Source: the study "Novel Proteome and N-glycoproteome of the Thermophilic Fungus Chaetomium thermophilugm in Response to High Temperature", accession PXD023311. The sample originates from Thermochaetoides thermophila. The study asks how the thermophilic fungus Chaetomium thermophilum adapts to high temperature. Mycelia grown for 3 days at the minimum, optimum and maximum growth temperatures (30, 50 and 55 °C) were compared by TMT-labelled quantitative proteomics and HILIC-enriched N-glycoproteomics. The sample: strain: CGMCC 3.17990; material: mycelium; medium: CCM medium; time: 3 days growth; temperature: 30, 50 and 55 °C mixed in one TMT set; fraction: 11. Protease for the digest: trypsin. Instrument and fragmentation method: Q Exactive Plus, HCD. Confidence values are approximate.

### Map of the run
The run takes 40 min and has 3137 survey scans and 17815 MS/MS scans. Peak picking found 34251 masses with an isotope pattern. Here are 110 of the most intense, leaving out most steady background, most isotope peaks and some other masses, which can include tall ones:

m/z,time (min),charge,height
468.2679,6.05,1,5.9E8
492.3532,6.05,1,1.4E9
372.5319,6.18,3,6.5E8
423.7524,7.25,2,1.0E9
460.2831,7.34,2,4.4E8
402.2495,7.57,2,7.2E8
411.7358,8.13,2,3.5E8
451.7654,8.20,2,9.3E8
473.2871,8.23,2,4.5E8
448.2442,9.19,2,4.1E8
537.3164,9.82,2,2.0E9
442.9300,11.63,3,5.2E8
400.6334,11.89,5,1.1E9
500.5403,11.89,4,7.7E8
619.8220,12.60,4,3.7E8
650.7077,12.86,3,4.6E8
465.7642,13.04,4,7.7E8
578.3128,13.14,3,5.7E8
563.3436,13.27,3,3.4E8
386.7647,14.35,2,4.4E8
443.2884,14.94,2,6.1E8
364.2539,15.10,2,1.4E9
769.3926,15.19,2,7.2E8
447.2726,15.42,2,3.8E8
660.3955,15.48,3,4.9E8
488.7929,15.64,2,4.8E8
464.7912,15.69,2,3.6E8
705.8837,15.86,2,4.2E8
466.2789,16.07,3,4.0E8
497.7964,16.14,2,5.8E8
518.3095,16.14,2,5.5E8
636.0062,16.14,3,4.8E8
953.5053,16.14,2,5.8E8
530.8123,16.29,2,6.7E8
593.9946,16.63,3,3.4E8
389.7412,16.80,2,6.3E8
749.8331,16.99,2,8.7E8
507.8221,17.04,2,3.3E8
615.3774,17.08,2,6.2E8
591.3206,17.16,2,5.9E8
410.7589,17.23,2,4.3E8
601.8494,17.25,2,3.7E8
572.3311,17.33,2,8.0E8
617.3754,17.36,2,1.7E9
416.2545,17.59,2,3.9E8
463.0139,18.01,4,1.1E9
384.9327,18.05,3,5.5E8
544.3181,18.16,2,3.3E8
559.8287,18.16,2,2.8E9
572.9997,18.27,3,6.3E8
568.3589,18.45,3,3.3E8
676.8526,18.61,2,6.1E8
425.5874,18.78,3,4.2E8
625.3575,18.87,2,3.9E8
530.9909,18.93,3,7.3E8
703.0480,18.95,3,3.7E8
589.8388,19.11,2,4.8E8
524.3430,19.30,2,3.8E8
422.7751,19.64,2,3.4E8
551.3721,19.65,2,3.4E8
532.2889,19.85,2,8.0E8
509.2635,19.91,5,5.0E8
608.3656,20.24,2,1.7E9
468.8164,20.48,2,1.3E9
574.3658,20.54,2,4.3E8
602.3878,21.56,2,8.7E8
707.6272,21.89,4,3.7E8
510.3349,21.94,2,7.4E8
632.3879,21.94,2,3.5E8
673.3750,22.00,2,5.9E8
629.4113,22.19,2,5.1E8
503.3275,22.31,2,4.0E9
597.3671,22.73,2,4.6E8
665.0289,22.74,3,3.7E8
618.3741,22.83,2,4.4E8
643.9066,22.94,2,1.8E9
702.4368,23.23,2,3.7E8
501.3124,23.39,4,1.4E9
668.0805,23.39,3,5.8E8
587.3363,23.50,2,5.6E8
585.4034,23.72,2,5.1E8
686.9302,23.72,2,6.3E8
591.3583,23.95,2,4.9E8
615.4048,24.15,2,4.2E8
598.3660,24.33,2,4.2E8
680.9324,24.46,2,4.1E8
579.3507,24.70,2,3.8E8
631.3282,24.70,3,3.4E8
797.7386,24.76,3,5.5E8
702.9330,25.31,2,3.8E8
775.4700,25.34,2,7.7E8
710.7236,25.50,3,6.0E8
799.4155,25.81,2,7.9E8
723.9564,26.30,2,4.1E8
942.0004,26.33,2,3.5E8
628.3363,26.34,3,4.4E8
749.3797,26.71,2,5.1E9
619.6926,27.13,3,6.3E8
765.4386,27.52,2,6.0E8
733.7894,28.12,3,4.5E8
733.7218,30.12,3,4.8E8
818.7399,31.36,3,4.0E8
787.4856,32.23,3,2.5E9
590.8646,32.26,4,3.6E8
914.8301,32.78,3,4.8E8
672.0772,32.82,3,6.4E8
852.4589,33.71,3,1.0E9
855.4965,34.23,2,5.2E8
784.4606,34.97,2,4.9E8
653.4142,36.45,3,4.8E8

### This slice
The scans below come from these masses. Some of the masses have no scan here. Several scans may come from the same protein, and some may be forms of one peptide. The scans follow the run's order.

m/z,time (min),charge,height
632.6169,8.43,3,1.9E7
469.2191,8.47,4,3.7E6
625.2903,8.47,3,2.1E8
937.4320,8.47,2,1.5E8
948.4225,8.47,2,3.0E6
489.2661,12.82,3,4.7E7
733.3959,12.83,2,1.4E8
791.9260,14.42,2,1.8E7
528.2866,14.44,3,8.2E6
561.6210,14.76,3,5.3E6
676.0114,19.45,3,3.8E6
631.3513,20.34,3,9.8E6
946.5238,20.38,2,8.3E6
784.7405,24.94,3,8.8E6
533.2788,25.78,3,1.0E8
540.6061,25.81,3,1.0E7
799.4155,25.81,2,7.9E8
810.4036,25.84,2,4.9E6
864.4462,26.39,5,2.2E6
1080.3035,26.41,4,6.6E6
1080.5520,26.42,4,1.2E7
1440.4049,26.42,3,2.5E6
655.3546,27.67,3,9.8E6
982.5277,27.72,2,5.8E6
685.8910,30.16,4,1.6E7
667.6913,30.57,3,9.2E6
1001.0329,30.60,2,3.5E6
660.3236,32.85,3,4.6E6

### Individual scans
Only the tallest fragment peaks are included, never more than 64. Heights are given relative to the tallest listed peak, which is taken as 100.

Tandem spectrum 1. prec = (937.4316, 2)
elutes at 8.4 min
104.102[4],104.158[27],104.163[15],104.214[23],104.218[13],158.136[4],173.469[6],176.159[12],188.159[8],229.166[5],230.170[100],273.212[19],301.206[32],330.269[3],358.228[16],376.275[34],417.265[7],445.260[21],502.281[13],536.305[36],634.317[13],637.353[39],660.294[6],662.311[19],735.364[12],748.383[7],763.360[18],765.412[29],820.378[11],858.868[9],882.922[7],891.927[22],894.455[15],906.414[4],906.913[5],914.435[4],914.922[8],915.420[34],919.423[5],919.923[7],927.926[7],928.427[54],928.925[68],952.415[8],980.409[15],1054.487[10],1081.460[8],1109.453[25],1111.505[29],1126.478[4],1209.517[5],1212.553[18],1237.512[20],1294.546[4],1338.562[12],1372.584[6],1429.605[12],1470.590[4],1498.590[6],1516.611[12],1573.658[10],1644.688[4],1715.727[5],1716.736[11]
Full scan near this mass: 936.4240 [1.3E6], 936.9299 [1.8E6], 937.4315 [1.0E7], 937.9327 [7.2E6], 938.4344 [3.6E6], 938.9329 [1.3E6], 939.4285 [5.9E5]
Peak labels: 376.275 is y1, 536.305 is y2, 637.353 is y3, 765.412 is y4, 894.455 is y5, 1054.487 is y6, 1111.505 is y7, 1212.553 is y8, 1372.584 is y9, 1429.605 is y10, 1573.658 is y12, 301.206 is b1, 358.228 is b2, 445.260 is b3, 502.281 is b4, 662.311 is b5, 763.360 is b6, 820.378 is b7, 980.409 is b8, 1109.453 is b9, 1237.512 is b10, 1338.562 is b11, 1498.590 is b12, 748.383 is y4-NH3, 273.212 is a1, 417.265 is a3, 634.317 is a5, 735.364 is a6, 952.415 is a8, 1081.460 is a9, 1209.517 is a10, 1470.590 is a12, 928.427 is parent-H2O++, 928.925 is parent-NH3++, 230.170 is tag ion
Assignment: (tmt)-AGSGC(cam)TGC(cam)EQTC(cam)K(tmt) (confidence 99%)
From: lytic cellulose monooxygenase (C4-dehydrogenating) (CTHT_0022130, G0S408, Chaetomium thermophilum)

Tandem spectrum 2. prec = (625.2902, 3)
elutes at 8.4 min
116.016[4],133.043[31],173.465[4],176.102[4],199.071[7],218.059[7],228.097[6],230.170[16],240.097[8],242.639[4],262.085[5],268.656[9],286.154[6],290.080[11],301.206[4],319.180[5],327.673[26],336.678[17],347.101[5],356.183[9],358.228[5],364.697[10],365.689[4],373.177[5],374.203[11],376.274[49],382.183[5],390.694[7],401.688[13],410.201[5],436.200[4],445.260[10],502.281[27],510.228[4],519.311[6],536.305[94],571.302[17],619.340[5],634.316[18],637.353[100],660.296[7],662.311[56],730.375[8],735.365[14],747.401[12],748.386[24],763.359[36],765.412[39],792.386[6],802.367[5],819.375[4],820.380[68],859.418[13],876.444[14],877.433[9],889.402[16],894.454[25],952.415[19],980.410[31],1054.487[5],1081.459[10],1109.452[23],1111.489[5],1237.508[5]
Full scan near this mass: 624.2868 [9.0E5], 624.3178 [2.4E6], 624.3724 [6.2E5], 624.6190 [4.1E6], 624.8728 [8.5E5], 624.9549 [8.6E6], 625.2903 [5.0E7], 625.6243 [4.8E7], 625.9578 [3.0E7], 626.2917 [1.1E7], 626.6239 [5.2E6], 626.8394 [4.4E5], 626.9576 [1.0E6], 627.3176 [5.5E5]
Same neutral mass as scan 1, at another charge and at about the same time. Shared peaks include that scan's b9, b10, y1, y2, y3, y4, y5 and y6.
Peak labels: 376.274 is y1, 536.305 is y2, 268.656 is y2++, 637.353 is y3, 319.180 is y3++, 765.412 is y4, 894.454 is y5, 1054.487 is y6, 301.206 is b1, 358.228 is b2, 445.260 is b3, 502.281 is b4, 662.311 is b5, 763.359 is b6, 820.380 is b7, 980.410 is b8, 1109.452 is b9, 1237.508 is b10, 619.340 is y3-H2O, 747.401 is y4-H2O, 748.386 is y4-NH3, 374.203 is y4-H2O++, 876.444 is y5-H2O, 877.433 is y5-NH3, 802.367 is b7-H2O, 634.316 is a5, 735.365 is a6, 792.386 is a7, 952.415 is a8, 1081.459 is a9, 218.059 is int. GC(cam), 262.085 is int. C(cam)T, 290.080 is int. C(cam)E, 347.101 is int. GC(cam)E, 133.043 is imm(C(cam)), 230.170 is tag ion
Assignment: (tmt)-AGSGC(cam)TGC(cam)EQTC(cam)K(tmt) (confidence 99%)
From: lytic cellulose monooxygenase (C4-dehydrogenating) (CTHT_0022130, G0S408, Chaetomium thermophilum)

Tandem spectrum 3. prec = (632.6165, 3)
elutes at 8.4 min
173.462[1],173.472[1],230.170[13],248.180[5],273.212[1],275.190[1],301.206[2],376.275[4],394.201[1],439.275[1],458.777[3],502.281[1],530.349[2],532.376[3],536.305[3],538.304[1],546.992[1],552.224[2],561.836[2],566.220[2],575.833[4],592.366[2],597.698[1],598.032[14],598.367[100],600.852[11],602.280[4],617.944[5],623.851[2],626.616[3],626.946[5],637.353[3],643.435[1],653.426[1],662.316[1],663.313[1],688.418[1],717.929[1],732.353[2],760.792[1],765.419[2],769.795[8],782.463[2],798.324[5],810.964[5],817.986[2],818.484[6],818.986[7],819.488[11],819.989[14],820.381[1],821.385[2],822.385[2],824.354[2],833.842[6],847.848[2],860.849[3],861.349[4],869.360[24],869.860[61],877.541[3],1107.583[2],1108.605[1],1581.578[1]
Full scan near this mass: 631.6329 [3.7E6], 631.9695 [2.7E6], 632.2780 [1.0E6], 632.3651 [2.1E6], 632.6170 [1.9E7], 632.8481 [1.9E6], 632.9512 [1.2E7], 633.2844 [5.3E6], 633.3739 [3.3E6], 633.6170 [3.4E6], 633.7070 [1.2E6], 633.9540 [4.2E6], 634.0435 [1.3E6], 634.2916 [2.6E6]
Peak labels: 376.275 is y1, 536.305 is y2, 637.353 is y3, 765.419 is y4, 798.324 is y12++, 301.206 is b1, 502.281 is b4, 662.316 is b5, 820.381 is b7, 273.212 is a1, 626.616 is parent-H2O+++, 626.946 is parent-NH3+++, 230.170 is tag ion
Assignment: (tmt)-AGSGC(cam)TGC(cam)EQTC(cam)K(tmt) with a sodium ion in place of a proton (+21.982 Da); the site is not settled (confidence 40%)
From: lytic cellulose monooxygenase (C4-dehydrogenating) (CTHT_0022130, G0S408, Chaetomium thermophilum), if the peptide is right

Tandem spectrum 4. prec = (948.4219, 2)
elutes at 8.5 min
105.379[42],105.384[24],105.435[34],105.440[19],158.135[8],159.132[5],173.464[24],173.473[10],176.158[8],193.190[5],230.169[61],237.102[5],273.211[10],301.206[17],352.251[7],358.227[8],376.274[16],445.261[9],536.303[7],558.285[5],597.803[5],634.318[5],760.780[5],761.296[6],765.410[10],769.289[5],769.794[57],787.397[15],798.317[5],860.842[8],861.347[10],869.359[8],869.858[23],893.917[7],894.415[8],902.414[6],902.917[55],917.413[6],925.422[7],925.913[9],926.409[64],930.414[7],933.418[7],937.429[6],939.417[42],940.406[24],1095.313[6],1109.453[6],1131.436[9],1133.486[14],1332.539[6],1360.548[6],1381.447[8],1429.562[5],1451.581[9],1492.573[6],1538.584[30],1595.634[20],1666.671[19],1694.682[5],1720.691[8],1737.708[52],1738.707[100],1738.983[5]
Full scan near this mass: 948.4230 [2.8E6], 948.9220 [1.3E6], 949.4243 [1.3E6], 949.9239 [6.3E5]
Against scan 2, the neutral mass is about 21.98 Da heavier. The peaks in common include that scan's b1, b2, b3, y1, y2 and y4. Moved by the same mass: that scan's b9 to 1131.436.
Peak labels: 376.274 is y1, 536.303 is y2, 765.410 is y4, 1133.486 is y7, 1451.581 is y10, 1595.634 is y12, 798.317 is y12++, 301.206 is b1, 358.227 is b2, 445.261 is b3, 1131.436 is b9, 1360.548 is b11, 761.296 is y11-NH3++, 273.211 is a1, 1332.539 is a11, 939.417 is parent-H2O++, 230.169 is tag ion
Assignment: (tmt)-AGSGC(cam)TGC(cam)EQTC(cam)K(tmt) and a sodium ion in place of a proton (+21.982 Da), position not fixed by the fragments (confidence 90%)
From: lytic cellulose monooxygenase (C4-dehydrogenating) (CTHT_0022130, G0S408, Chaetomium thermophilum)

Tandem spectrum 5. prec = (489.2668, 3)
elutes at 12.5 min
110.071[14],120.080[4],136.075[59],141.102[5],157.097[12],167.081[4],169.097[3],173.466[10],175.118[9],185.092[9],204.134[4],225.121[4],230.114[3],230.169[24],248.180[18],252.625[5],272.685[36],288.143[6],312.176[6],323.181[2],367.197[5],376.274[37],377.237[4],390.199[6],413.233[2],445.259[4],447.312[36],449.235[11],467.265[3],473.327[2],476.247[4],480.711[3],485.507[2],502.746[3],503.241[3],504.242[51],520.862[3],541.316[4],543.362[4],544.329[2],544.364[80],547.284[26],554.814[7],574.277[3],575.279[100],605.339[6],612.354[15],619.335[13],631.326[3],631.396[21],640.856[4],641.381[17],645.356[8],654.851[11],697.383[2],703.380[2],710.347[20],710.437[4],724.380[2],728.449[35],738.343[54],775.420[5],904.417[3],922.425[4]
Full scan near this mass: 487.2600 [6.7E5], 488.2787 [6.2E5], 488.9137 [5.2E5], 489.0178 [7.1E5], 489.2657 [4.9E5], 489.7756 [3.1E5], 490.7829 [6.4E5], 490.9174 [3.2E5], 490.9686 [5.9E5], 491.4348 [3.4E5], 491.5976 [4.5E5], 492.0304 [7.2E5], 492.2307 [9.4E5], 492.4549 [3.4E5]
Peak labels: 376.274 is y1, 447.312 is y2, 544.364 is y3, 272.685 is y3++, 631.396 is y4, 728.449 is y5, 390.199 is b1, 504.242 is b2, 575.279 is b3, 738.343 is b4, 922.425 is b6, 710.437 is y5-H2O, 904.417 is b6-H2O, 476.247 is a2, 547.284 is a3, 710.347 is a4, 141.102 is int. PA-CO, 157.097 is int. PS-CO, 167.081 is int. PS-H2O, 169.097 is int. PA, 185.092 is int. PS, 136.075 is imm(Y), 230.169 is tag ion
Assignment: (tmt)-C(cam)NAYPSPAK(tmt) (confidence 99%)
From: lytic cellulose monooxygenase (C4-dehydrogenating) (CTHT_0022130, G0S408, Chaetomium thermophilum)

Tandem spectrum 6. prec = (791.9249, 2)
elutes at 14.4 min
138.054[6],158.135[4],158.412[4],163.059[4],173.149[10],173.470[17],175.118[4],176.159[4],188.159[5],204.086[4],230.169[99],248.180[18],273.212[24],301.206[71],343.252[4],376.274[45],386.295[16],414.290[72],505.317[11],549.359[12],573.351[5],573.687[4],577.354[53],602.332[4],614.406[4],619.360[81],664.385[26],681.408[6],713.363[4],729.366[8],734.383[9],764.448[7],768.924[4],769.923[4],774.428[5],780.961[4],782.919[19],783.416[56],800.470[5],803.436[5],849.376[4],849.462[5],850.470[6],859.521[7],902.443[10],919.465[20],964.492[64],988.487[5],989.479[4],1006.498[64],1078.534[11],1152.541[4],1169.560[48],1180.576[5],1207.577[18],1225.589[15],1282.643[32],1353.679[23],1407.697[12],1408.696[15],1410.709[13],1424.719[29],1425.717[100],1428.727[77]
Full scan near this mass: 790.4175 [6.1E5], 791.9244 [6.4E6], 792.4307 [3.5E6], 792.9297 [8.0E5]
Peak labels: 376.274 is y1, 505.317 is y2, 619.360 is y3, 734.383 is y4, 919.465 is y6, 1006.498 is y7, 1169.560 is y8, 1282.643 is y9, 301.206 is b1, 414.290 is b2, 577.354 is b3, 664.385 is b4, 849.462 is b6, 964.492 is b7, 1078.534 is b8, 1207.577 is b9, 602.332 is y3-NH3, 902.443 is y6-NH3, 988.487 is y7-H2O, 989.479 is y7-NH3, 1152.541 is y8-NH3, 774.428 is b5-H2O, 273.212 is a1, 386.295 is a2, 549.359 is a3, 782.919 is parent-H2O++, 783.416 is parent-NH3++, 230.169 is tag ion
Assignment: (tmt)-ALYSQGDNEK(tmt) (confidence 99%)
From: J domain-containing protein (CTHT_0070140, G0SHI5, Chaetomium thermophilum)

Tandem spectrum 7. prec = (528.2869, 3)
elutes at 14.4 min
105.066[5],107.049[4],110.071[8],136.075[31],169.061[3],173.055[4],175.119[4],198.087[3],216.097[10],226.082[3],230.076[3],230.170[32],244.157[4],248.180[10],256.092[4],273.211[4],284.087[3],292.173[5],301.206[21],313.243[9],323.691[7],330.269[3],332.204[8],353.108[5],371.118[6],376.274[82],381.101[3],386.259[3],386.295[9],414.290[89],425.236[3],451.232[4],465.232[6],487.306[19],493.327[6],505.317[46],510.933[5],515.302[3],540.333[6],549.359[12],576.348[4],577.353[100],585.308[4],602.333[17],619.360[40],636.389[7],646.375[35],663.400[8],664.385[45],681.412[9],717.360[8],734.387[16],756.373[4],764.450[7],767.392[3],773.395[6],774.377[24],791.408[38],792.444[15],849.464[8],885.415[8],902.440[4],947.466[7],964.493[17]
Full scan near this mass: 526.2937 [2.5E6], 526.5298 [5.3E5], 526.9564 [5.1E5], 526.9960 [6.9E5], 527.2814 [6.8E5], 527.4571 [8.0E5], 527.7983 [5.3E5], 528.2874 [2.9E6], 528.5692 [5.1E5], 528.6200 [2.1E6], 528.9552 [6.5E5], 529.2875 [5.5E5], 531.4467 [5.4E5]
The same neutral mass as scan 6, in a different charge state and at about the same time. Shared peaks include scan 6's b3, b4, b6, b7, y1, y2, y3 and y4.
Peak labels: 376.274 is y1, 505.317 is y2, 619.360 is y3, 734.387 is y4, 791.408 is y5, 301.206 is b1, 414.290 is b2, 577.353 is b3, 664.385 is b4, 792.444 is b5, 849.464 is b6, 964.493 is b7, 487.306 is y2-H2O, 244.157 is y2-H2O++, 602.333 is y3-NH3, 717.360 is y4-NH3, 773.395 is y5-H2O, 774.377 is y5-NH3, 902.440 is y6-NH3, 451.232 is y6-H2O++, 646.375 is b4-H2O, 947.466 is b7-NH3, 273.211 is a1, 386.295 is a2, 549.359 is a3, 636.389 is a4, 764.450 is a5, 173.055 is int. GD, 198.087 is int. SQ-H2O, 216.097 is int. SQ, 230.076 is int. DN, 136.075 is imm(Y), 230.170 is tag ion
Assignment: (tmt)-ALYSQGDNEK(tmt) (confidence 99%)
From: J domain-containing protein (CTHT_0070140, G0SHI5, Chaetomium thermophilum)

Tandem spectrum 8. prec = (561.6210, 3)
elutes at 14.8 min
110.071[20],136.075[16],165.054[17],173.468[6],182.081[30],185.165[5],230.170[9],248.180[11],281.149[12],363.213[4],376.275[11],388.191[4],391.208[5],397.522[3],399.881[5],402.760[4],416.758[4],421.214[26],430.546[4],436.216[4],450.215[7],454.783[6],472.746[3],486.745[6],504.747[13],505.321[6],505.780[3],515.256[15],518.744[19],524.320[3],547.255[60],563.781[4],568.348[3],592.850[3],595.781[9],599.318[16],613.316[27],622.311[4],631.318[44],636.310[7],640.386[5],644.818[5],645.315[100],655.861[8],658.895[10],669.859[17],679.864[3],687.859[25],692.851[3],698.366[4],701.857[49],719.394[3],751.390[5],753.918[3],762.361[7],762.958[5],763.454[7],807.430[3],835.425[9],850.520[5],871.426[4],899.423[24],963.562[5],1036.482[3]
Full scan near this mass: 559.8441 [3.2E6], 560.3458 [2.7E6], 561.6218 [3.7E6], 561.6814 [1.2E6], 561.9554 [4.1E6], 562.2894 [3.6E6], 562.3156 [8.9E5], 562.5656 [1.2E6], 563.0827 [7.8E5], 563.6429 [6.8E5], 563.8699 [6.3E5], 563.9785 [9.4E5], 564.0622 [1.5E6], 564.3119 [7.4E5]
Peak labels: 182.081 is y1, 281.149 is y2, 762.361 is b6, 899.423 is b7, 450.215 is b7++, 1036.482 is b8, 518.744 is b8++, 547.255 is b9++, 595.781 is b10++, 645.315 is b11++, 701.857 is b12++, 751.390 is b13++, 698.366 is b6-CH4SO, 835.425 is b7-CH4SO, 636.310 is b11-H2O++, 692.851 is b12-H2O++, 871.426 is a7, 391.208 is int. HGPV, 110.071 is imm(H), 136.075 is imm(Y), 230.170 is tag ion
Assignment: (tmt)-EAM(ox)GGAHHGPVLVY (confidence 99%)
From: lytic cellulose monooxygenase (C4-dehydrogenating) (CTHT_0022130, G0S408, Chaetomium thermophilum)

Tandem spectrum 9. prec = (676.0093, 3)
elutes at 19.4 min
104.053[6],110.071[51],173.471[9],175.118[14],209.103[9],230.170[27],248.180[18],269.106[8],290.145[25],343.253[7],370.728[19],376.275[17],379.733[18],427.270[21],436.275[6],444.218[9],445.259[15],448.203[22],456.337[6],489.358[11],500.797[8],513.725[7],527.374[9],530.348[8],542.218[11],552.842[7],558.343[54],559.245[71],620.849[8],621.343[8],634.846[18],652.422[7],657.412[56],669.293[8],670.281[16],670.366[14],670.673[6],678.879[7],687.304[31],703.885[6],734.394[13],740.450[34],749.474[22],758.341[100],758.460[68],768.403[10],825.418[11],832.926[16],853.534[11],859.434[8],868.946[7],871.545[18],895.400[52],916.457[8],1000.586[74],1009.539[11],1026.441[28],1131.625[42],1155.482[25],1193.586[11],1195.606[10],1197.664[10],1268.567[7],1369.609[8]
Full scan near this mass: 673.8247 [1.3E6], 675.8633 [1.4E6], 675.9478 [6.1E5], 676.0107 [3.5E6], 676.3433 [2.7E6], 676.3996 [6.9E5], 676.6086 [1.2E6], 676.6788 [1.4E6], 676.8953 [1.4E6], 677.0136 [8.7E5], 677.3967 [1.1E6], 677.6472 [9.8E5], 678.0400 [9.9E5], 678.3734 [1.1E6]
Peak labels: 290.145 is y2, 559.245 is y5, 687.304 is y6, 758.341 is y7, 895.400 is y8, 448.203 is y8++, 1026.441 is y9, 513.725 is y9++, 1155.482 is y10, 1268.567 is y11, 1369.609 is y12, 445.259 is b3, 558.343 is b4, 657.412 is b5, 758.460 is b6, 871.545 is b7, 1000.586 is b8, 1131.625 is b9, 634.846 is b10++, 670.366 is b11++, 734.394 is b12++, 868.946 is b15++, 542.218 is y5-NH3, 669.293 is y6-H2O, 670.281 is y6-NH3, 740.450 is b6-H2O, 853.534 is b7-H2O, 530.348 is a4, 209.103 is int. HA, 269.106 is int. MH, 104.053 is imm(M), 110.071 is imm(H), 230.170 is tag ion
Assignment: (tmt)-AGSIVTIEMHAQPGDRD (confidence 99%)
From: lytic cellulose monooxygenase (C4-dehydrogenating) (CTHT_0022130, G0S408, Chaetomium thermophilum)

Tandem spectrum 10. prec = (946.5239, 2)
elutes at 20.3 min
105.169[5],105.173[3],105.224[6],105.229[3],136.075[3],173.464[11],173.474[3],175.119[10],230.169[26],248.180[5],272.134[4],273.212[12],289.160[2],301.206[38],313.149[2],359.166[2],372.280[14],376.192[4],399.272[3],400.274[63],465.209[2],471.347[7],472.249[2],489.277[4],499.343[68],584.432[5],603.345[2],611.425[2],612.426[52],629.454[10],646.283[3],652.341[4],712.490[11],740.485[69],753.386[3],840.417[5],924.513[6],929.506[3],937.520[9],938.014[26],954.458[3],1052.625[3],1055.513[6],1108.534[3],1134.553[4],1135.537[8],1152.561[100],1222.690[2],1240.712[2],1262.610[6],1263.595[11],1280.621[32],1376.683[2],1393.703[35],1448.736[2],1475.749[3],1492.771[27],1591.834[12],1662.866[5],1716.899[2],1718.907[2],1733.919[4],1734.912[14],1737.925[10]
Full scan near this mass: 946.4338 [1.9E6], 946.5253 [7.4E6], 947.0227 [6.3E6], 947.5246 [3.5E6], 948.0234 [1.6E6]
Peak labels: 175.119 is y1, 289.160 is y2, 376.192 is y3, 489.277 is y4, 652.341 is y5, 753.386 is y6, 840.417 is y7, 954.458 is y8, 1055.513 is y9, 1152.561 is y10, 1280.621 is y11, 1393.703 is y12, 1492.771 is y13, 1591.834 is y14, 301.206 is b1, 400.274 is b2, 499.343 is b3, 612.426 is b4, 740.485 is b5, 1052.625 is b8, 1240.712 is b10, 272.134 is y2-NH3, 359.166 is y3-NH3, 472.249 is y4-NH3, 1134.553 is y10-H2O, 1135.537 is y10-NH3, 1262.610 is y11-H2O, 1263.595 is y11-NH3, 1376.683 is y12-NH3, 1475.749 is y13-NH3, 1222.690 is b10-H2O, 273.212 is a1, 372.280 is a2, 471.347 is a3, 584.432 is a4, 712.490 is a5, 937.520 is parent-H2O++, 938.014 is parent-NH3++, 313.149 is int. PTN, 136.075 is imm(Y), 230.169 is tag ion
Assignment: (tmt)-AVVLQPTNSTYLSNR (confidence 99%)
From: J domain-containing protein (CTHT_0070140, G0SHI5, Chaetomium thermophilum)

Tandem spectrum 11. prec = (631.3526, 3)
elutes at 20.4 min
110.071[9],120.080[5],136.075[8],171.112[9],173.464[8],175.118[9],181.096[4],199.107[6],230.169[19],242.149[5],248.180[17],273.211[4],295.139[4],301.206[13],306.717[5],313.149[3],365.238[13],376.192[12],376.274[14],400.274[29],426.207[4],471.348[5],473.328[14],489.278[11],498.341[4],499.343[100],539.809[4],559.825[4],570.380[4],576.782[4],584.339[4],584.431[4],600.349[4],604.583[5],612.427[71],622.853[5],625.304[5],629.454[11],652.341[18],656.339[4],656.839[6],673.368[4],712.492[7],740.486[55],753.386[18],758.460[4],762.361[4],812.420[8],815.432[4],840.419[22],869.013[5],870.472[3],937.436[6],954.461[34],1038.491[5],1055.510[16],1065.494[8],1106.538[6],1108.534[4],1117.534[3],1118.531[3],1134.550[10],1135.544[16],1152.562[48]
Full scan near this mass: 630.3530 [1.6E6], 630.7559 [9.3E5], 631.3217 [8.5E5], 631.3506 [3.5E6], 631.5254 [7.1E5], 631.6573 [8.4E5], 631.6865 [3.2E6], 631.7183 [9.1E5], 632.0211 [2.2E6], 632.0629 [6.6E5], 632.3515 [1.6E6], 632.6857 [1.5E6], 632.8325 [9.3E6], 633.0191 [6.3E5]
Same neutral mass as scan 10, in a different charge state and at about the same time. Recurring here: that scan's y3, y4, y5, y6, y7, y8, y9 and y10.
Peak labels: 175.118 is y1, 376.192 is y3, 489.278 is y4, 652.341 is y5, 753.386 is y6, 840.419 is y7, 954.461 is y8, 1055.510 is y9, 1152.562 is y10, 576.782 is y10++, 301.206 is b1, 400.274 is b2, 499.343 is b3, 612.427 is b4, 740.486 is b5, 937.436 is y8-NH3, 1038.491 is y9-NH3, 1134.550 is y10-H2O, 1135.544 is y10-NH3, 273.211 is a1, 471.348 is a3, 584.431 is a4, 712.492 is a5, 171.112 is int. PT-CO, 181.096 is int. PT-H2O, 199.107 is int. PT, 242.149 is int. LQ, 295.139 is int. PTN-H2O, 313.149 is int. PTN, 136.075 is imm(Y), 230.169 is tag ion
Assignment: (tmt)-AVVLQPTNSTYLSNR (confidence 99%)
From: J domain-containing protein (CTHT_0070140, G0SHI5, Chaetomium thermophilum)

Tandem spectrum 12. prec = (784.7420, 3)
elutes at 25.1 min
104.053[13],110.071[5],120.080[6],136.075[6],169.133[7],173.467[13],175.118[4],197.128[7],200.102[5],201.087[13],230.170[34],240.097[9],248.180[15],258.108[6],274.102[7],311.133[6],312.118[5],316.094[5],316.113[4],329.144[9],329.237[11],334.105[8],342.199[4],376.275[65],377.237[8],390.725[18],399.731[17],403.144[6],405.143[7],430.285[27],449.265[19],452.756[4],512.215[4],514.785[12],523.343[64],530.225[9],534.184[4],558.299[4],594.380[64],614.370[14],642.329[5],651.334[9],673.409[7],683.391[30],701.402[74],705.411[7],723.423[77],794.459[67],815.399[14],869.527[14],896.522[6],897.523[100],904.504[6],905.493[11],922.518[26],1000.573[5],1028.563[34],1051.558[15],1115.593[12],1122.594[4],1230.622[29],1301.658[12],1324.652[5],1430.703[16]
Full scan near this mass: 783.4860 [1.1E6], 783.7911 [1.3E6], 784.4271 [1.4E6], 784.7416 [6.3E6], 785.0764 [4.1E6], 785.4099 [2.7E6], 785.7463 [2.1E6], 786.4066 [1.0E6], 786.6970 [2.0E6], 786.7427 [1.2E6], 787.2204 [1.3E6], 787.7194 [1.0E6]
Peak labels: 376.275 is y1, 523.343 is y2, 594.380 is y3, 723.423 is y4, 794.459 is y5, 922.518 is y6, 1051.558 is y7, 1122.594 is y8, 1324.652 is y10, 329.237 is b1, 430.285 is b2, 614.370 is b4, 701.402 is b5, 897.523 is b7, 1028.563 is b8, 1115.593 is b9, 1230.622 is b10, 1301.658 is b11, 1430.703 is b12, 705.411 is y4-H2O, 904.504 is y6-H2O, 905.493 is y6-NH3, 452.756 is y6-H2O++, 683.391 is b5-H2O, 673.409 is a5, 869.527 is a7, 1000.573 is a8, 169.133 is int. PV-CO, 197.128 is int. PV, 200.102 is int. QA, 201.087 is int. AE, 240.097 is int. EQ-H2O, 258.108 is int. EQ, 274.102 is int. SDA, 311.133 is int. AEQ-H2O, 316.094 is int. MSD-H2O, 316.113 is int. DAE, 329.144 is int. AEQ, 334.105 is int. MSD, 403.144 is int. SDAE, 405.143 is int. MSDA, 530.225 is int. PVMSD, 104.053 is imm(M), 120.080 is imm(F), 230.170 is tag ion
Assignment: (tmt)-VTPSSPVMSDAEQAEAFK(tmt) (confidence 99%)
From: J domain-containing protein (CTHT_0070140, G0SHI5, Chaetomium thermophilum)

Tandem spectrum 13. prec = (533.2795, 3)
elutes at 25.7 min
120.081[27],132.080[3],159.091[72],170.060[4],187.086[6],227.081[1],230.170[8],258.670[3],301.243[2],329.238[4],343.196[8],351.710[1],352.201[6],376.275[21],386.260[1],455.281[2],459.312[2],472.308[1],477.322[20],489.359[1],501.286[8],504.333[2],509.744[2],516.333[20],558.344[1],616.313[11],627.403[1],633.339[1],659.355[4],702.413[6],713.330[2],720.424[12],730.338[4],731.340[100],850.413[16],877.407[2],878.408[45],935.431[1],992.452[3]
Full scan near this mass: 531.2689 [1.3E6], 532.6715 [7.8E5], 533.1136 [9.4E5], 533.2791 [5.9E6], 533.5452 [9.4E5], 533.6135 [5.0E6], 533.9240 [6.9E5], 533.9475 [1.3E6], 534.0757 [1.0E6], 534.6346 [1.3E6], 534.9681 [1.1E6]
Peak labels: 376.275 is y1, 477.322 is y2, 720.424 is y4, 329.238 is b1, 386.260 is b2, 501.286 is b3, 616.313 is b4, 731.340 is b5, 878.408 is b6, 459.312 is y2-H2O, 516.333 is y3-H2O, 258.670 is y3-H2O++, 702.413 is y4-H2O, 351.710 is y4-H2O++, 352.201 is y4-NH3++, 713.330 is b5-H2O, 301.243 is a1, 850.413 is a6, 120.081 is imm(F), 159.091 is imm(W), 230.170 is tag ion
Assignment: (tmt)-VGDDDFWGTK(tmt) (confidence 99%)
From: lytic cellulose monooxygenase (C4-dehydrogenating) (CTHT_0022130, G0S408, Chaetomium thermophilum)

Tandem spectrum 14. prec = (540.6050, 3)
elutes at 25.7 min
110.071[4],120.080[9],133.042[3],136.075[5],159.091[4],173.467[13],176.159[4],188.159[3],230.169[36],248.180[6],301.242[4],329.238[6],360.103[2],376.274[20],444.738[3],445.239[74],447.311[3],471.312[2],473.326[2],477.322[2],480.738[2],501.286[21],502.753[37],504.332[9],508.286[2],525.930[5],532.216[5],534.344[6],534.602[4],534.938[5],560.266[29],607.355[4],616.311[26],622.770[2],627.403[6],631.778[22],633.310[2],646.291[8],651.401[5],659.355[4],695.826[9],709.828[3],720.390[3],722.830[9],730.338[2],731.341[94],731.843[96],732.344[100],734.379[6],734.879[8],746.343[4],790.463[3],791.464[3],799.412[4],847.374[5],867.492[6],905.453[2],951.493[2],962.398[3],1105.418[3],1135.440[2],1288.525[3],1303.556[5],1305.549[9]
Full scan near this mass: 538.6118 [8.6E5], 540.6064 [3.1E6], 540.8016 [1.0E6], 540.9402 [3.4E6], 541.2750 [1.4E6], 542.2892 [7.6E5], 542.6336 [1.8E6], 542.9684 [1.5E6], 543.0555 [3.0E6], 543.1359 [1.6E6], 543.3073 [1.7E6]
Compared with scan 13, the neutral mass is about 21.98 Da heavier. Shared peaks include scan 13's b1, b3, b4, y1 and y2.
Peak labels: 376.274 is y1, 477.322 is y2, 534.344 is y3, 867.492 is y5, 502.753 is y6++, 560.266 is y7++, 646.291 is y9++, 329.238 is b1, 501.286 is b3, 616.311 is b4, 301.242 is a1, 534.602 is parent-H2O+++, 120.080 is imm(F), 159.091 is imm(W), 230.169 is tag ion, 534.938 is parent-H2O+++ 13C
Assignment: (tmt)-VGDDDFWGTK(tmt), carrying a sodium ion in place of a proton (+21.982 Da) at an undetermined site (confidence 90%)
From: lytic cellulose monooxygenase (C4-dehydrogenating) (CTHT_0022130, G0S408, Chaetomium thermophilum)

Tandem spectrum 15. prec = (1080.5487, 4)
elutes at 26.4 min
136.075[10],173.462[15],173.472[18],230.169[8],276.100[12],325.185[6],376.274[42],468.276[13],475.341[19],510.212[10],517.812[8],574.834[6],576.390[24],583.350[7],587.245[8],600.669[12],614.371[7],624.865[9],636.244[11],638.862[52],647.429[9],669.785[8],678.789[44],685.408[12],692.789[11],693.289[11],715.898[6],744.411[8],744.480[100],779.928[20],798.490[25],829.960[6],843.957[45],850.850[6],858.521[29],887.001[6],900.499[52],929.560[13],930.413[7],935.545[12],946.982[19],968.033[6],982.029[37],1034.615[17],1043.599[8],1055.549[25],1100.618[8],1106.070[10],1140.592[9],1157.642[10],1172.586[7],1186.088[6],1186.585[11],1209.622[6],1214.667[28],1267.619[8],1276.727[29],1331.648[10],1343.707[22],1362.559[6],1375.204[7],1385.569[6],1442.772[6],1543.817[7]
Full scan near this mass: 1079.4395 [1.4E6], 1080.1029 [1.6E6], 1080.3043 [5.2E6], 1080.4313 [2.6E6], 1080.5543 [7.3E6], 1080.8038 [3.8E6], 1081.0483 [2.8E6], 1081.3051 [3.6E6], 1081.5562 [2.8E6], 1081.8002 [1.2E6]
Peak labels: 376.274 is y1, 475.341 is y2, 576.390 is y3, 647.429 is y4, 744.480 is y5, 858.521 is y6, 929.560 is y7, 1043.599 is y8, 1100.618 is y9, 1157.642 is y10, 1214.667 is y11, 1343.707 is y12, 1442.772 is y13, 1543.817 is y14, 614.371 is b4, 685.408 is b5, 798.490 is b6, 935.545 is b7, 468.276 is b7++, 1034.615 is b8, 517.812 is b8++, 574.834 is b10++, 1276.727 is b11, 638.862 is b11++, 715.898 is b13++, 744.411 is b14++, 779.928 is b15++, 843.957 is b16++, 900.499 is b17++, 982.029 is b18++, 1055.549 is b19++, 1106.070 is b20++, 1186.088 is b21++, 1267.619 is b22++, 1331.648 is b23++, 136.075 is imm(Y), 230.169 is tag ion, 1186.585 is b21++ 13C
Assignment: (tmt)-AEAIALHVGGQPGGAQLYM(ox)TC(cam)YQLTVEGGGNANPATVK(tmt) isolated at M+1 (confidence 85%); or (tmt)-AEAIALHVGGQPGGAQLYM(ox)TC(cam)YQ(deam)LTVEGGGNANPATVK(tmt) (confidence 15%)
From: lytic cellulose monooxygenase (C4-dehydrogenating) (CTHT_0022130, G0S408, Chaetomium thermophilum)

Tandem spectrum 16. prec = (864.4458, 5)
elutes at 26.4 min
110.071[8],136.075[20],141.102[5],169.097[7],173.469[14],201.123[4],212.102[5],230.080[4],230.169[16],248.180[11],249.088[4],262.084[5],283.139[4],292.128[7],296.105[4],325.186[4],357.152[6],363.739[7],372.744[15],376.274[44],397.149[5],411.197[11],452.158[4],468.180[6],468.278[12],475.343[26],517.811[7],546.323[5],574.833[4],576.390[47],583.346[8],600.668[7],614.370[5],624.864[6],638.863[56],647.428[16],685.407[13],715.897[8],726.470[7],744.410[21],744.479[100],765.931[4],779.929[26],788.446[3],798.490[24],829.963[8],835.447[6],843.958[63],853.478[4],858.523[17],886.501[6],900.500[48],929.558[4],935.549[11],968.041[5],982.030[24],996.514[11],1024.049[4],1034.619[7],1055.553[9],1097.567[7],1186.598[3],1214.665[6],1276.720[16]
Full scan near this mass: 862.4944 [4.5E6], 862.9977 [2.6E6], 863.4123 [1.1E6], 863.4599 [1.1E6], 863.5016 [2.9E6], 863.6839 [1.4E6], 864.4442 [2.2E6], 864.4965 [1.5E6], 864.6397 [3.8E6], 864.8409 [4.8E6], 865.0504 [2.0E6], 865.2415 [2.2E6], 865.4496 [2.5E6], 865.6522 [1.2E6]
Peak labels: 376.274 is y1, 475.343 is y2, 576.390 is y3, 647.428 is y4, 744.479 is y5, 372.744 is y5++, 858.523 is y6, 929.558 is y7, 1214.665 is y11, 614.370 is b4, 685.407 is b5, 798.490 is b6, 935.549 is b7, 468.278 is b7++, 1034.619 is b8, 517.811 is b8++, 546.323 is b9++, 574.833 is b10++, 1276.720 is b11, 638.863 is b11++, 715.897 is b13++, 744.410 is b14++, 779.929 is b15++, 843.958 is b16++, 900.500 is b17++, 982.030 is b18++, 1055.553 is b19++, 726.470 is y5-H2O, 363.739 is y5-H2O++, 835.447 is b16-NH3++, 1097.567 is b20-NH3++, 141.102 is int. PA-CO, 169.097 is int. PA, 201.123 is int. TV, 212.102 is int. NP, 249.088 is int. M(ox)T, 262.084 is int. TC(cam), 283.139 is int. GQP, 292.128 is int. YQ, 357.152 is int. GNAN, 411.197 is int. PGGAQ, 452.158 is int. C(cam)YQ, 110.071 is imm(H), 136.075 is imm(Y), 230.169 is tag ion
Assignment: (tmt)-AEAIALHVGGQPGGAQLYM(ox)TC(cam)YQLTVEGGGNANPATVK(tmt) (confidence 99%)
From: lytic cellulose monooxygenase (C4-dehydrogenating) (CTHT_0022130, G0S408, Chaetomium thermophilum)

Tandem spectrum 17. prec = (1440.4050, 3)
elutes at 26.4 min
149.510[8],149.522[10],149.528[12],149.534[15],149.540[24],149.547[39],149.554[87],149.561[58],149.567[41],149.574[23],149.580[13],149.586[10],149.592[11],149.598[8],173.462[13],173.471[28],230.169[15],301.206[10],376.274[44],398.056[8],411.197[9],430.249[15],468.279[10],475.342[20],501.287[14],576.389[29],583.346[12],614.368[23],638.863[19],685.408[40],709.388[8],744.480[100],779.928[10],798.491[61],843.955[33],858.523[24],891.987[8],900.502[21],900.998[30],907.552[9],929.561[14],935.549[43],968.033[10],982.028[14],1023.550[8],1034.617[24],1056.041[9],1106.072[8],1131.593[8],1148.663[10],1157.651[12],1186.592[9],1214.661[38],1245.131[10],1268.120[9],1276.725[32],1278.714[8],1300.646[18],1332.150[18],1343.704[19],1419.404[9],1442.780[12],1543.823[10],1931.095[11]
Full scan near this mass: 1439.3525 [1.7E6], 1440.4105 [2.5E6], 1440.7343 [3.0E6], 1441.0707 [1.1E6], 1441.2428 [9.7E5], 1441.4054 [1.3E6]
Peak labels: 376.274 is y1, 475.342 is y2, 576.389 is y3, 744.480 is y5, 858.523 is y6, 929.561 is y7, 1157.651 is y10, 1214.661 is y11, 1343.704 is y12, 1442.780 is y13, 1543.823 is y14, 301.206 is b1, 430.249 is b2, 501.287 is b3, 614.368 is b4, 685.408 is b5, 798.491 is b6, 935.549 is b7, 468.279 is b7++, 1034.617 is b8, 1148.663 is b10, 1276.725 is b11, 638.863 is b11++, 779.928 is b15++, 843.955 is b16++, 900.502 is b17++, 982.028 is b18++, 1106.072 is b20++, 891.987 is b17-NH3++, 907.552 is a7, 411.197 is int. PGGAQ, 230.169 is tag ion, 900.998 is b17++ 13C
Assignment: (tmt)-AEAIALHVGGQPGGAQLYM(ox)TC(cam)YQLTVEGGGNANPATVK(tmt) isolated at M+1 (confidence 95%)
From: lytic cellulose monooxygenase (C4-dehydrogenating) (CTHT_0022130, G0S408, Chaetomium thermophilum)

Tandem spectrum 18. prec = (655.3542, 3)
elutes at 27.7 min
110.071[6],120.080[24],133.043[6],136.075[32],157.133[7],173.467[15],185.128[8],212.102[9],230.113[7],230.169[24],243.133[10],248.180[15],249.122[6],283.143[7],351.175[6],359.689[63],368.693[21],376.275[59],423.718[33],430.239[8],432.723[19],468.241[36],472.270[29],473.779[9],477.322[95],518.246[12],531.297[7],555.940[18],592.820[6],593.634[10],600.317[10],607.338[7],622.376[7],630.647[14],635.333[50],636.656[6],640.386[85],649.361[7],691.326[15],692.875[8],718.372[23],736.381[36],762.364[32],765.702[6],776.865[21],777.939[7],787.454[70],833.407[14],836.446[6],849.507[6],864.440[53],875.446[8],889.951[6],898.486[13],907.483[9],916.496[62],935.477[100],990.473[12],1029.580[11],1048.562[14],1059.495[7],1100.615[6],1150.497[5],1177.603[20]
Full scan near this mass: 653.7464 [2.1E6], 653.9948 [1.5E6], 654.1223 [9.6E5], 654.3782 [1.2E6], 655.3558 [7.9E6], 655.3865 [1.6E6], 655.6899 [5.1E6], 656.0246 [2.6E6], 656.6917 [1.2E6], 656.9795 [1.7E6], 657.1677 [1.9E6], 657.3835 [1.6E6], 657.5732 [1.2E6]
Peak labels: 376.275 is y1, 477.322 is y2, 640.386 is y3, 787.454 is y4, 916.496 is y5, 1029.580 is y6, 1100.615 is y7, 472.270 is b3, 635.333 is b4, 736.381 is b5, 864.440 is b6, 935.477 is b7, 1048.562 is b8, 1177.603 is b9, 622.376 is y3-H2O, 898.486 is y5-H2O, 718.372 is b5-H2O, 607.338 is a4, 836.446 is a6, 907.483 is a7, 157.133 is int. AI-CO, 185.128 is int. AI, 212.102 is int. TQ-H2O, 230.113 is int. TQ, 243.133 is int. IE, 120.080 is imm(F), 136.075 is imm(Y), 230.169 is tag ion
Assignment: (tmt)-AGNYTQAIEFYTK(tmt) (confidence 99%)
From: J domain-containing protein (CTHT_0070140, G0SHI5, Chaetomium thermophilum)

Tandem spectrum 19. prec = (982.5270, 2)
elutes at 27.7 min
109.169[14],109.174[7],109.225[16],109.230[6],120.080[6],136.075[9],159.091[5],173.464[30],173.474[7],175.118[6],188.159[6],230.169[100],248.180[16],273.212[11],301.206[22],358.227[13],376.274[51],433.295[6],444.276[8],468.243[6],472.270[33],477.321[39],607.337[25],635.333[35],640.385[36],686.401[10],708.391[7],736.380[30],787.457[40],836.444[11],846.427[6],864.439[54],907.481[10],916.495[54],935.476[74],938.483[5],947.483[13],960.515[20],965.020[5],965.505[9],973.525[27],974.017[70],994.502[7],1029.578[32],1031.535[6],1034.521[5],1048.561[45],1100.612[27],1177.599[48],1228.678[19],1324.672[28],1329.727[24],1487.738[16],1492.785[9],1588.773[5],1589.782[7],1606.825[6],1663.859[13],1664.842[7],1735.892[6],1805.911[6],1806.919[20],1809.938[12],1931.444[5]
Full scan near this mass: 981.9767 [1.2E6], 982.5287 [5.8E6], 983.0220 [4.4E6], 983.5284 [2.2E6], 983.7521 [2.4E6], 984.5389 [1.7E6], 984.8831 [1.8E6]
Same neutral mass as scan 18, in a different charge state and at about the same time. The peaks in common include scan 18's b9, y1, y2, y3, y4, y5, y6 and y7.
Peak labels: 376.274 is y1, 477.321 is y2, 640.385 is y3, 787.457 is y4, 916.495 is y5, 1029.578 is y6, 1100.612 is y7, 1228.678 is y8, 1329.727 is y9, 1492.785 is y10, 1606.825 is y11, 1663.859 is y12, 301.206 is b1, 358.227 is b2, 472.270 is b3, 635.333 is b4, 736.380 is b5, 864.439 is b6, 935.476 is b7, 1048.561 is b8, 1177.599 is b9, 1324.672 is b10, 1487.738 is b11, 1588.773 is b12, 846.427 is b6-H2O, 1031.535 is b8-NH3, 273.212 is a1, 444.276 is a3, 607.337 is a4, 836.444 is a6, 907.481 is a7, 973.525 is parent-H2O++, 974.017 is parent-NH3++, 120.080 is imm(F), 136.075 is imm(Y), 230.169 is tag ion, 1589.782 is b12 13C
Assignment: (tmt)-AGNYTQAIEFYTK(tmt) (confidence 99%)
From: J domain-containing protein (CTHT_0070140, G0SHI5, Chaetomium thermophilum)

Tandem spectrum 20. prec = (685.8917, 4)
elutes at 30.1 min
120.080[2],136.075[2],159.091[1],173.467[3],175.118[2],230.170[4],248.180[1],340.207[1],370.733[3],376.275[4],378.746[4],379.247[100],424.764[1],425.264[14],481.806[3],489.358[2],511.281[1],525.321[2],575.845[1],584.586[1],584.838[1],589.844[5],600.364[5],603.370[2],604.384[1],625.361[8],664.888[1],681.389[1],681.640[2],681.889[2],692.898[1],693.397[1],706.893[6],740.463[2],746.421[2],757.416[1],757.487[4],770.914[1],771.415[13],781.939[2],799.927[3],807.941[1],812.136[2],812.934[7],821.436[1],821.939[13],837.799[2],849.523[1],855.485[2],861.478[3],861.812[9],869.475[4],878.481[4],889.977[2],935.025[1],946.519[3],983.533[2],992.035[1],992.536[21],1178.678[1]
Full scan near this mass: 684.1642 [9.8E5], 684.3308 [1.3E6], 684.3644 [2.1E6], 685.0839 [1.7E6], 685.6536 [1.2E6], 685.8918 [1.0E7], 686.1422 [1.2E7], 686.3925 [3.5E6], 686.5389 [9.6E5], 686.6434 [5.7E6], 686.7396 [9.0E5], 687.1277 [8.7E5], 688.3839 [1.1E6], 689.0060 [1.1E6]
Peak labels: 175.118 is y1, 757.487 is y4, 379.247 is y4++, 600.364 is y8++, 664.888 is y9++, 746.421 is y10++, 781.939 is y11++, 889.977 is y13++, 946.519 is y14++, 849.523 is b3, 425.264 is b3++, 481.806 is b4++, 525.321 is b5++, 1178.678 is b6, 589.844 is b6++, 625.361 is b7++, 706.893 is b8++, 771.415 is b9++, 821.939 is b10++, 878.481 is b11++, 935.025 is b12++, 992.536 is b13++, 740.463 is y4-NH3, 370.733 is y4-NH3++, 855.485 is y5-NH3, 812.934 is b10-H2O++, 869.475 is b11-H2O++, 983.533 is b13-H2O++, 681.389 is parent-H2O++++, 681.640 is parent-NH3++++, 120.080 is imm(F), 136.075 is imm(Y), 230.170 is tag ion, 681.889 is parent-NH3++++ 13C
Assignment: (tmt)-FK(tmt)DISEAYETLIDPQK(tmt)R (confidence 99%)
From: J domain-containing protein (CTHT_0070140, G0SHI5, Chaetomium thermophilum)

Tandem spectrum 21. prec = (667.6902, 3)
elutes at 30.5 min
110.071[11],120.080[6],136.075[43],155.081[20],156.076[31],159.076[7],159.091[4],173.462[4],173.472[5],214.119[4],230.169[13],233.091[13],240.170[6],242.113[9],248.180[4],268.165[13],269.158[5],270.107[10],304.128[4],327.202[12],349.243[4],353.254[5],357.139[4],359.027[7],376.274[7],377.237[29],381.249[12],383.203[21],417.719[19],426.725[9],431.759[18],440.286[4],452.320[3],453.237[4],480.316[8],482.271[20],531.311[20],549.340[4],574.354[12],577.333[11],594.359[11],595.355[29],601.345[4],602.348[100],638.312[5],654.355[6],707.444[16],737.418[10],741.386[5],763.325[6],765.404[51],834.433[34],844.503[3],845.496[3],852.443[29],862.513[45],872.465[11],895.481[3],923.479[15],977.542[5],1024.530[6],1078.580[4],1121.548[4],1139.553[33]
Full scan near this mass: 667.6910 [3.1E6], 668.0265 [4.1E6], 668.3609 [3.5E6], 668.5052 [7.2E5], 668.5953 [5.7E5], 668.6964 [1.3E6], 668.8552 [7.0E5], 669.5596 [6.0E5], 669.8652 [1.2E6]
Peak labels: 156.076 is y1, 269.158 is y2, 383.203 is y3, 482.271 is y4, 595.355 is y5, 862.513 is y8, 431.759 is y8++, 977.542 is y9, 1078.580 is y10, 377.237 is b1, 531.311 is b3, 602.348 is b4, 765.404 is b5, 852.443 is b6, 923.479 is b7, 1024.530 is b8, 1139.553 is b9, 834.433 is b6-H2O, 1121.548 is b9-H2O, 349.243 is a1, 574.354 is a4, 737.418 is a5, 895.481 is a7, 155.081 is int. PG, 159.076 is int. SA, 214.119 is int. VN, 268.165 is int. PGI, 270.107 is int. DPG, 327.202 is int. LVN, 381.249 is int. PGIL, 440.286 is int. ILVN, 480.316 is int. PGILV, 594.359 is int. PGILVN, 110.071 is imm(H), 120.080 is imm(F), 136.075 is imm(Y), 230.169 is tag ion
Assignment: (tmt)-FPGAYSATDPGILVNIH (confidence 99%)
From: lytic cellulose monooxygenase (C4-dehydrogenating) (CTHT_0022130, G0S408, Chaetomium thermophilum)

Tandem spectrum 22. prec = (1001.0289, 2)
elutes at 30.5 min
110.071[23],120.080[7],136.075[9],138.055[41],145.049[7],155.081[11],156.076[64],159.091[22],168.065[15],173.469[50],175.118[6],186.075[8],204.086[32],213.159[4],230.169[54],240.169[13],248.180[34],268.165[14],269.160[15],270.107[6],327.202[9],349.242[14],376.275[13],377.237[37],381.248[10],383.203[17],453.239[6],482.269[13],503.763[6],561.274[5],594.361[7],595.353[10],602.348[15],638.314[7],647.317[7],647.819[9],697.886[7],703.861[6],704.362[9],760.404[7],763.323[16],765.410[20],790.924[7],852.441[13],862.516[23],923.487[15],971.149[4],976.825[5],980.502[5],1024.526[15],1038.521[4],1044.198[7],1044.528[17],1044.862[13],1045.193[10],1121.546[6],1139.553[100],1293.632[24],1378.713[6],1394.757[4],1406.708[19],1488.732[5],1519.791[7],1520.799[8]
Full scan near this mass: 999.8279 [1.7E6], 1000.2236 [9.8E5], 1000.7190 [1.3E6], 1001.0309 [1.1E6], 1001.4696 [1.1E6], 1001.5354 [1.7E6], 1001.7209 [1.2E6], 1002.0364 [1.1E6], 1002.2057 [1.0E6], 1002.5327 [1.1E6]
The same neutral mass as scan 21, at another charge and at about the same time. The peaks in common include scan 21's b8, b9, y1, y2, y3, y4, y5 and y8.
Peak labels: 156.076 is y1, 269.160 is y2, 383.203 is y3, 482.269 is y4, 595.353 is y5, 862.516 is y8, 377.237 is b1, 602.348 is b4, 765.410 is b5, 852.441 is b6, 923.487 is b7, 1024.526 is b8, 1139.553 is b9, 1293.632 is b11, 1406.708 is b12, 1519.791 is b13, 1121.546 is b9-H2O, 349.242 is a1, 1378.713 is a12, 155.081 is int. PG, 213.159 is int. LV, 268.165 is int. PGI, 270.107 is int. DPG, 327.202 is int. LVN, 381.248 is int. PGIL, 594.361 is int. PGILVN, 110.071 is imm(H), 120.080 is imm(F), 136.075 is imm(Y), 230.169 is tag ion, 1520.799 is b13 13C
Assignment: (tmt)-FPGAYSATDPGILVNIH (confidence 99%)
From: lytic cellulose monooxygenase (C4-dehydrogenating) (CTHT_0022130, G0S408, Chaetomium thermophilum)

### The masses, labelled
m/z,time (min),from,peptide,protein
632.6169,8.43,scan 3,(tmt)-AGSGC(cam)TGC(cam)EQTC(cam)K(tmt) with a sodium ion in place of a proton (+21.982 Da); the site is not settled (only a guess),"lytic cellulose monooxygenase (C4-dehydrogenating) (G0S408), if the peptide is right"
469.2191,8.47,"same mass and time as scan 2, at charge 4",(tmt)-AGSGC(cam)TGC(cam)EQTC(cam)K(tmt),lytic cellulose monooxygenase (C4-dehydrogenating) (G0S408)
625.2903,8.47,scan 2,(tmt)-AGSGC(cam)TGC(cam)EQTC(cam)K(tmt),lytic cellulose monooxygenase (C4-dehydrogenating) (G0S408)
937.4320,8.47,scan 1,(tmt)-AGSGC(cam)TGC(cam)EQTC(cam)K(tmt),lytic cellulose monooxygenase (C4-dehydrogenating) (G0S408)
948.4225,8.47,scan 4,(tmt)-AGSGC(cam)TGC(cam)EQTC(cam)K(tmt) with a sodium ion in place of a proton (+21.982 Da) (unlocalised),lytic cellulose monooxygenase (C4-dehydrogenating) (G0S408)
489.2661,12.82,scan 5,(tmt)-C(cam)NAYPSPAK(tmt),lytic cellulose monooxygenase (C4-dehydrogenating) (G0S408)
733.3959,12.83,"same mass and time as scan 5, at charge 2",(tmt)-C(cam)NAYPSPAK(tmt),lytic cellulose monooxygenase (C4-dehydrogenating) (G0S408)
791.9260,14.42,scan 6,(tmt)-ALYSQGDNEK(tmt),J domain-containing protein (G0SHI5)
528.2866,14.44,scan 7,(tmt)-ALYSQGDNEK(tmt),J domain-containing protein (G0SHI5)
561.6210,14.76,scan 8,(tmt)-EAM(ox)GGAHHGPVLVY,lytic cellulose monooxygenase (C4-dehydrogenating) (G0S408)
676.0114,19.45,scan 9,(tmt)-AGSIVTIEMHAQPGDRD,lytic cellulose monooxygenase (C4-dehydrogenating) (G0S408)
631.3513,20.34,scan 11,(tmt)-AVVLQPTNSTYLSNR,J domain-containing protein (G0SHI5)
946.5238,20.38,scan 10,(tmt)-AVVLQPTNSTYLSNR,J domain-containing protein (G0SHI5)
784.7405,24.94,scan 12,(tmt)-VTPSSPVMSDAEQAEAFK(tmt),J domain-containing protein (G0SHI5)
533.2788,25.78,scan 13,(tmt)-VGDDDFWGTK(tmt),lytic cellulose monooxygenase (C4-dehydrogenating) (G0S408)
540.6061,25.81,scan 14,(tmt)-VGDDDFWGTK(tmt) with a sodium ion in place of a proton (+21.982 Da); the site is not settled,lytic cellulose monooxygenase (C4-dehydrogenating) (G0S408)
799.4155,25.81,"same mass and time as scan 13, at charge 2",(tmt)-VGDDDFWGTK(tmt),lytic cellulose monooxygenase (C4-dehydrogenating) (G0S408)
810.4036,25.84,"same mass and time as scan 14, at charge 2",(tmt)-VGDDDFWGTK(tmt) with a sodium ion in place of a proton (+21.982 Da) (unlocalised),lytic cellulose monooxygenase (C4-dehydrogenating) (G0S408)
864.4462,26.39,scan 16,(tmt)-AEAIALHVGGQPGGAQLYM(ox)TC(cam)YQLTVEGGGNANPATVK(tmt),lytic cellulose monooxygenase (C4-dehydrogenating) (G0S408)
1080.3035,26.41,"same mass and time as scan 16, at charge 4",(tmt)-AEAIALHVGGQPGGAQLYM(ox)TC(cam)YQLTVEGGGNANPATVK(tmt),lytic cellulose monooxygenase (C4-dehydrogenating) (G0S408)
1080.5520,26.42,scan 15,(tmt)-AEAIALHVGGQPGGAQLYM(ox)TC(cam)YQLTVEGGGNANPATVK(tmt) isolated at M+1,lytic cellulose monooxygenase (C4-dehydrogenating) (G0S408)
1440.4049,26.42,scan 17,(tmt)-AEAIALHVGGQPGGAQLYM(ox)TC(cam)YQLTVEGGGNANPATVK(tmt) isolated at M+1,lytic cellulose monooxygenase (C4-dehydrogenating) (G0S408)
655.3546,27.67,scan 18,(tmt)-AGNYTQAIEFYTK(tmt),J domain-containing protein (G0SHI5)
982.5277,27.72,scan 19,(tmt)-AGNYTQAIEFYTK(tmt),J domain-containing protein (G0SHI5)
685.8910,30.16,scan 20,(tmt)-FK(tmt)DISEAYETLIDPQK(tmt)R,J domain-containing protein (G0SHI5)
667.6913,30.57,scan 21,(tmt)-FPGAYSATDPGILVNIH,lytic cellulose monooxygenase (C4-dehydrogenating) (G0S408)
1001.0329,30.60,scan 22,(tmt)-FPGAYSATDPGILVNIH,lytic cellulose monooxygenase (C4-dehydrogenating) (G0S408)
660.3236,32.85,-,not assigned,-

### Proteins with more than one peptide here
- Scans 1, 2, 4, 5, 8, 9, 13, 14, 15, 16, 17, 21 and 22: 7 peptides of lytic cellulose monooxygenase (C4-dehydrogenating) (CTHT_0022130, G0S408, Chaetomium thermophilum). These scans cover residues 57-65, 72-88, 92-105, 137-146, 172-226 and 248-260 of its 322 residues. Scan 3 may belong here too.
- Scans 6, 7, 10, 11, 12, 18, 19 and 20: 5 peptides of J domain-containing protein (CTHT_0070140, G0SHI5, Chaetomium thermophilum). These scans cover residues 372-389, 398-425, 579-588 and 784-800 of its 877 residues.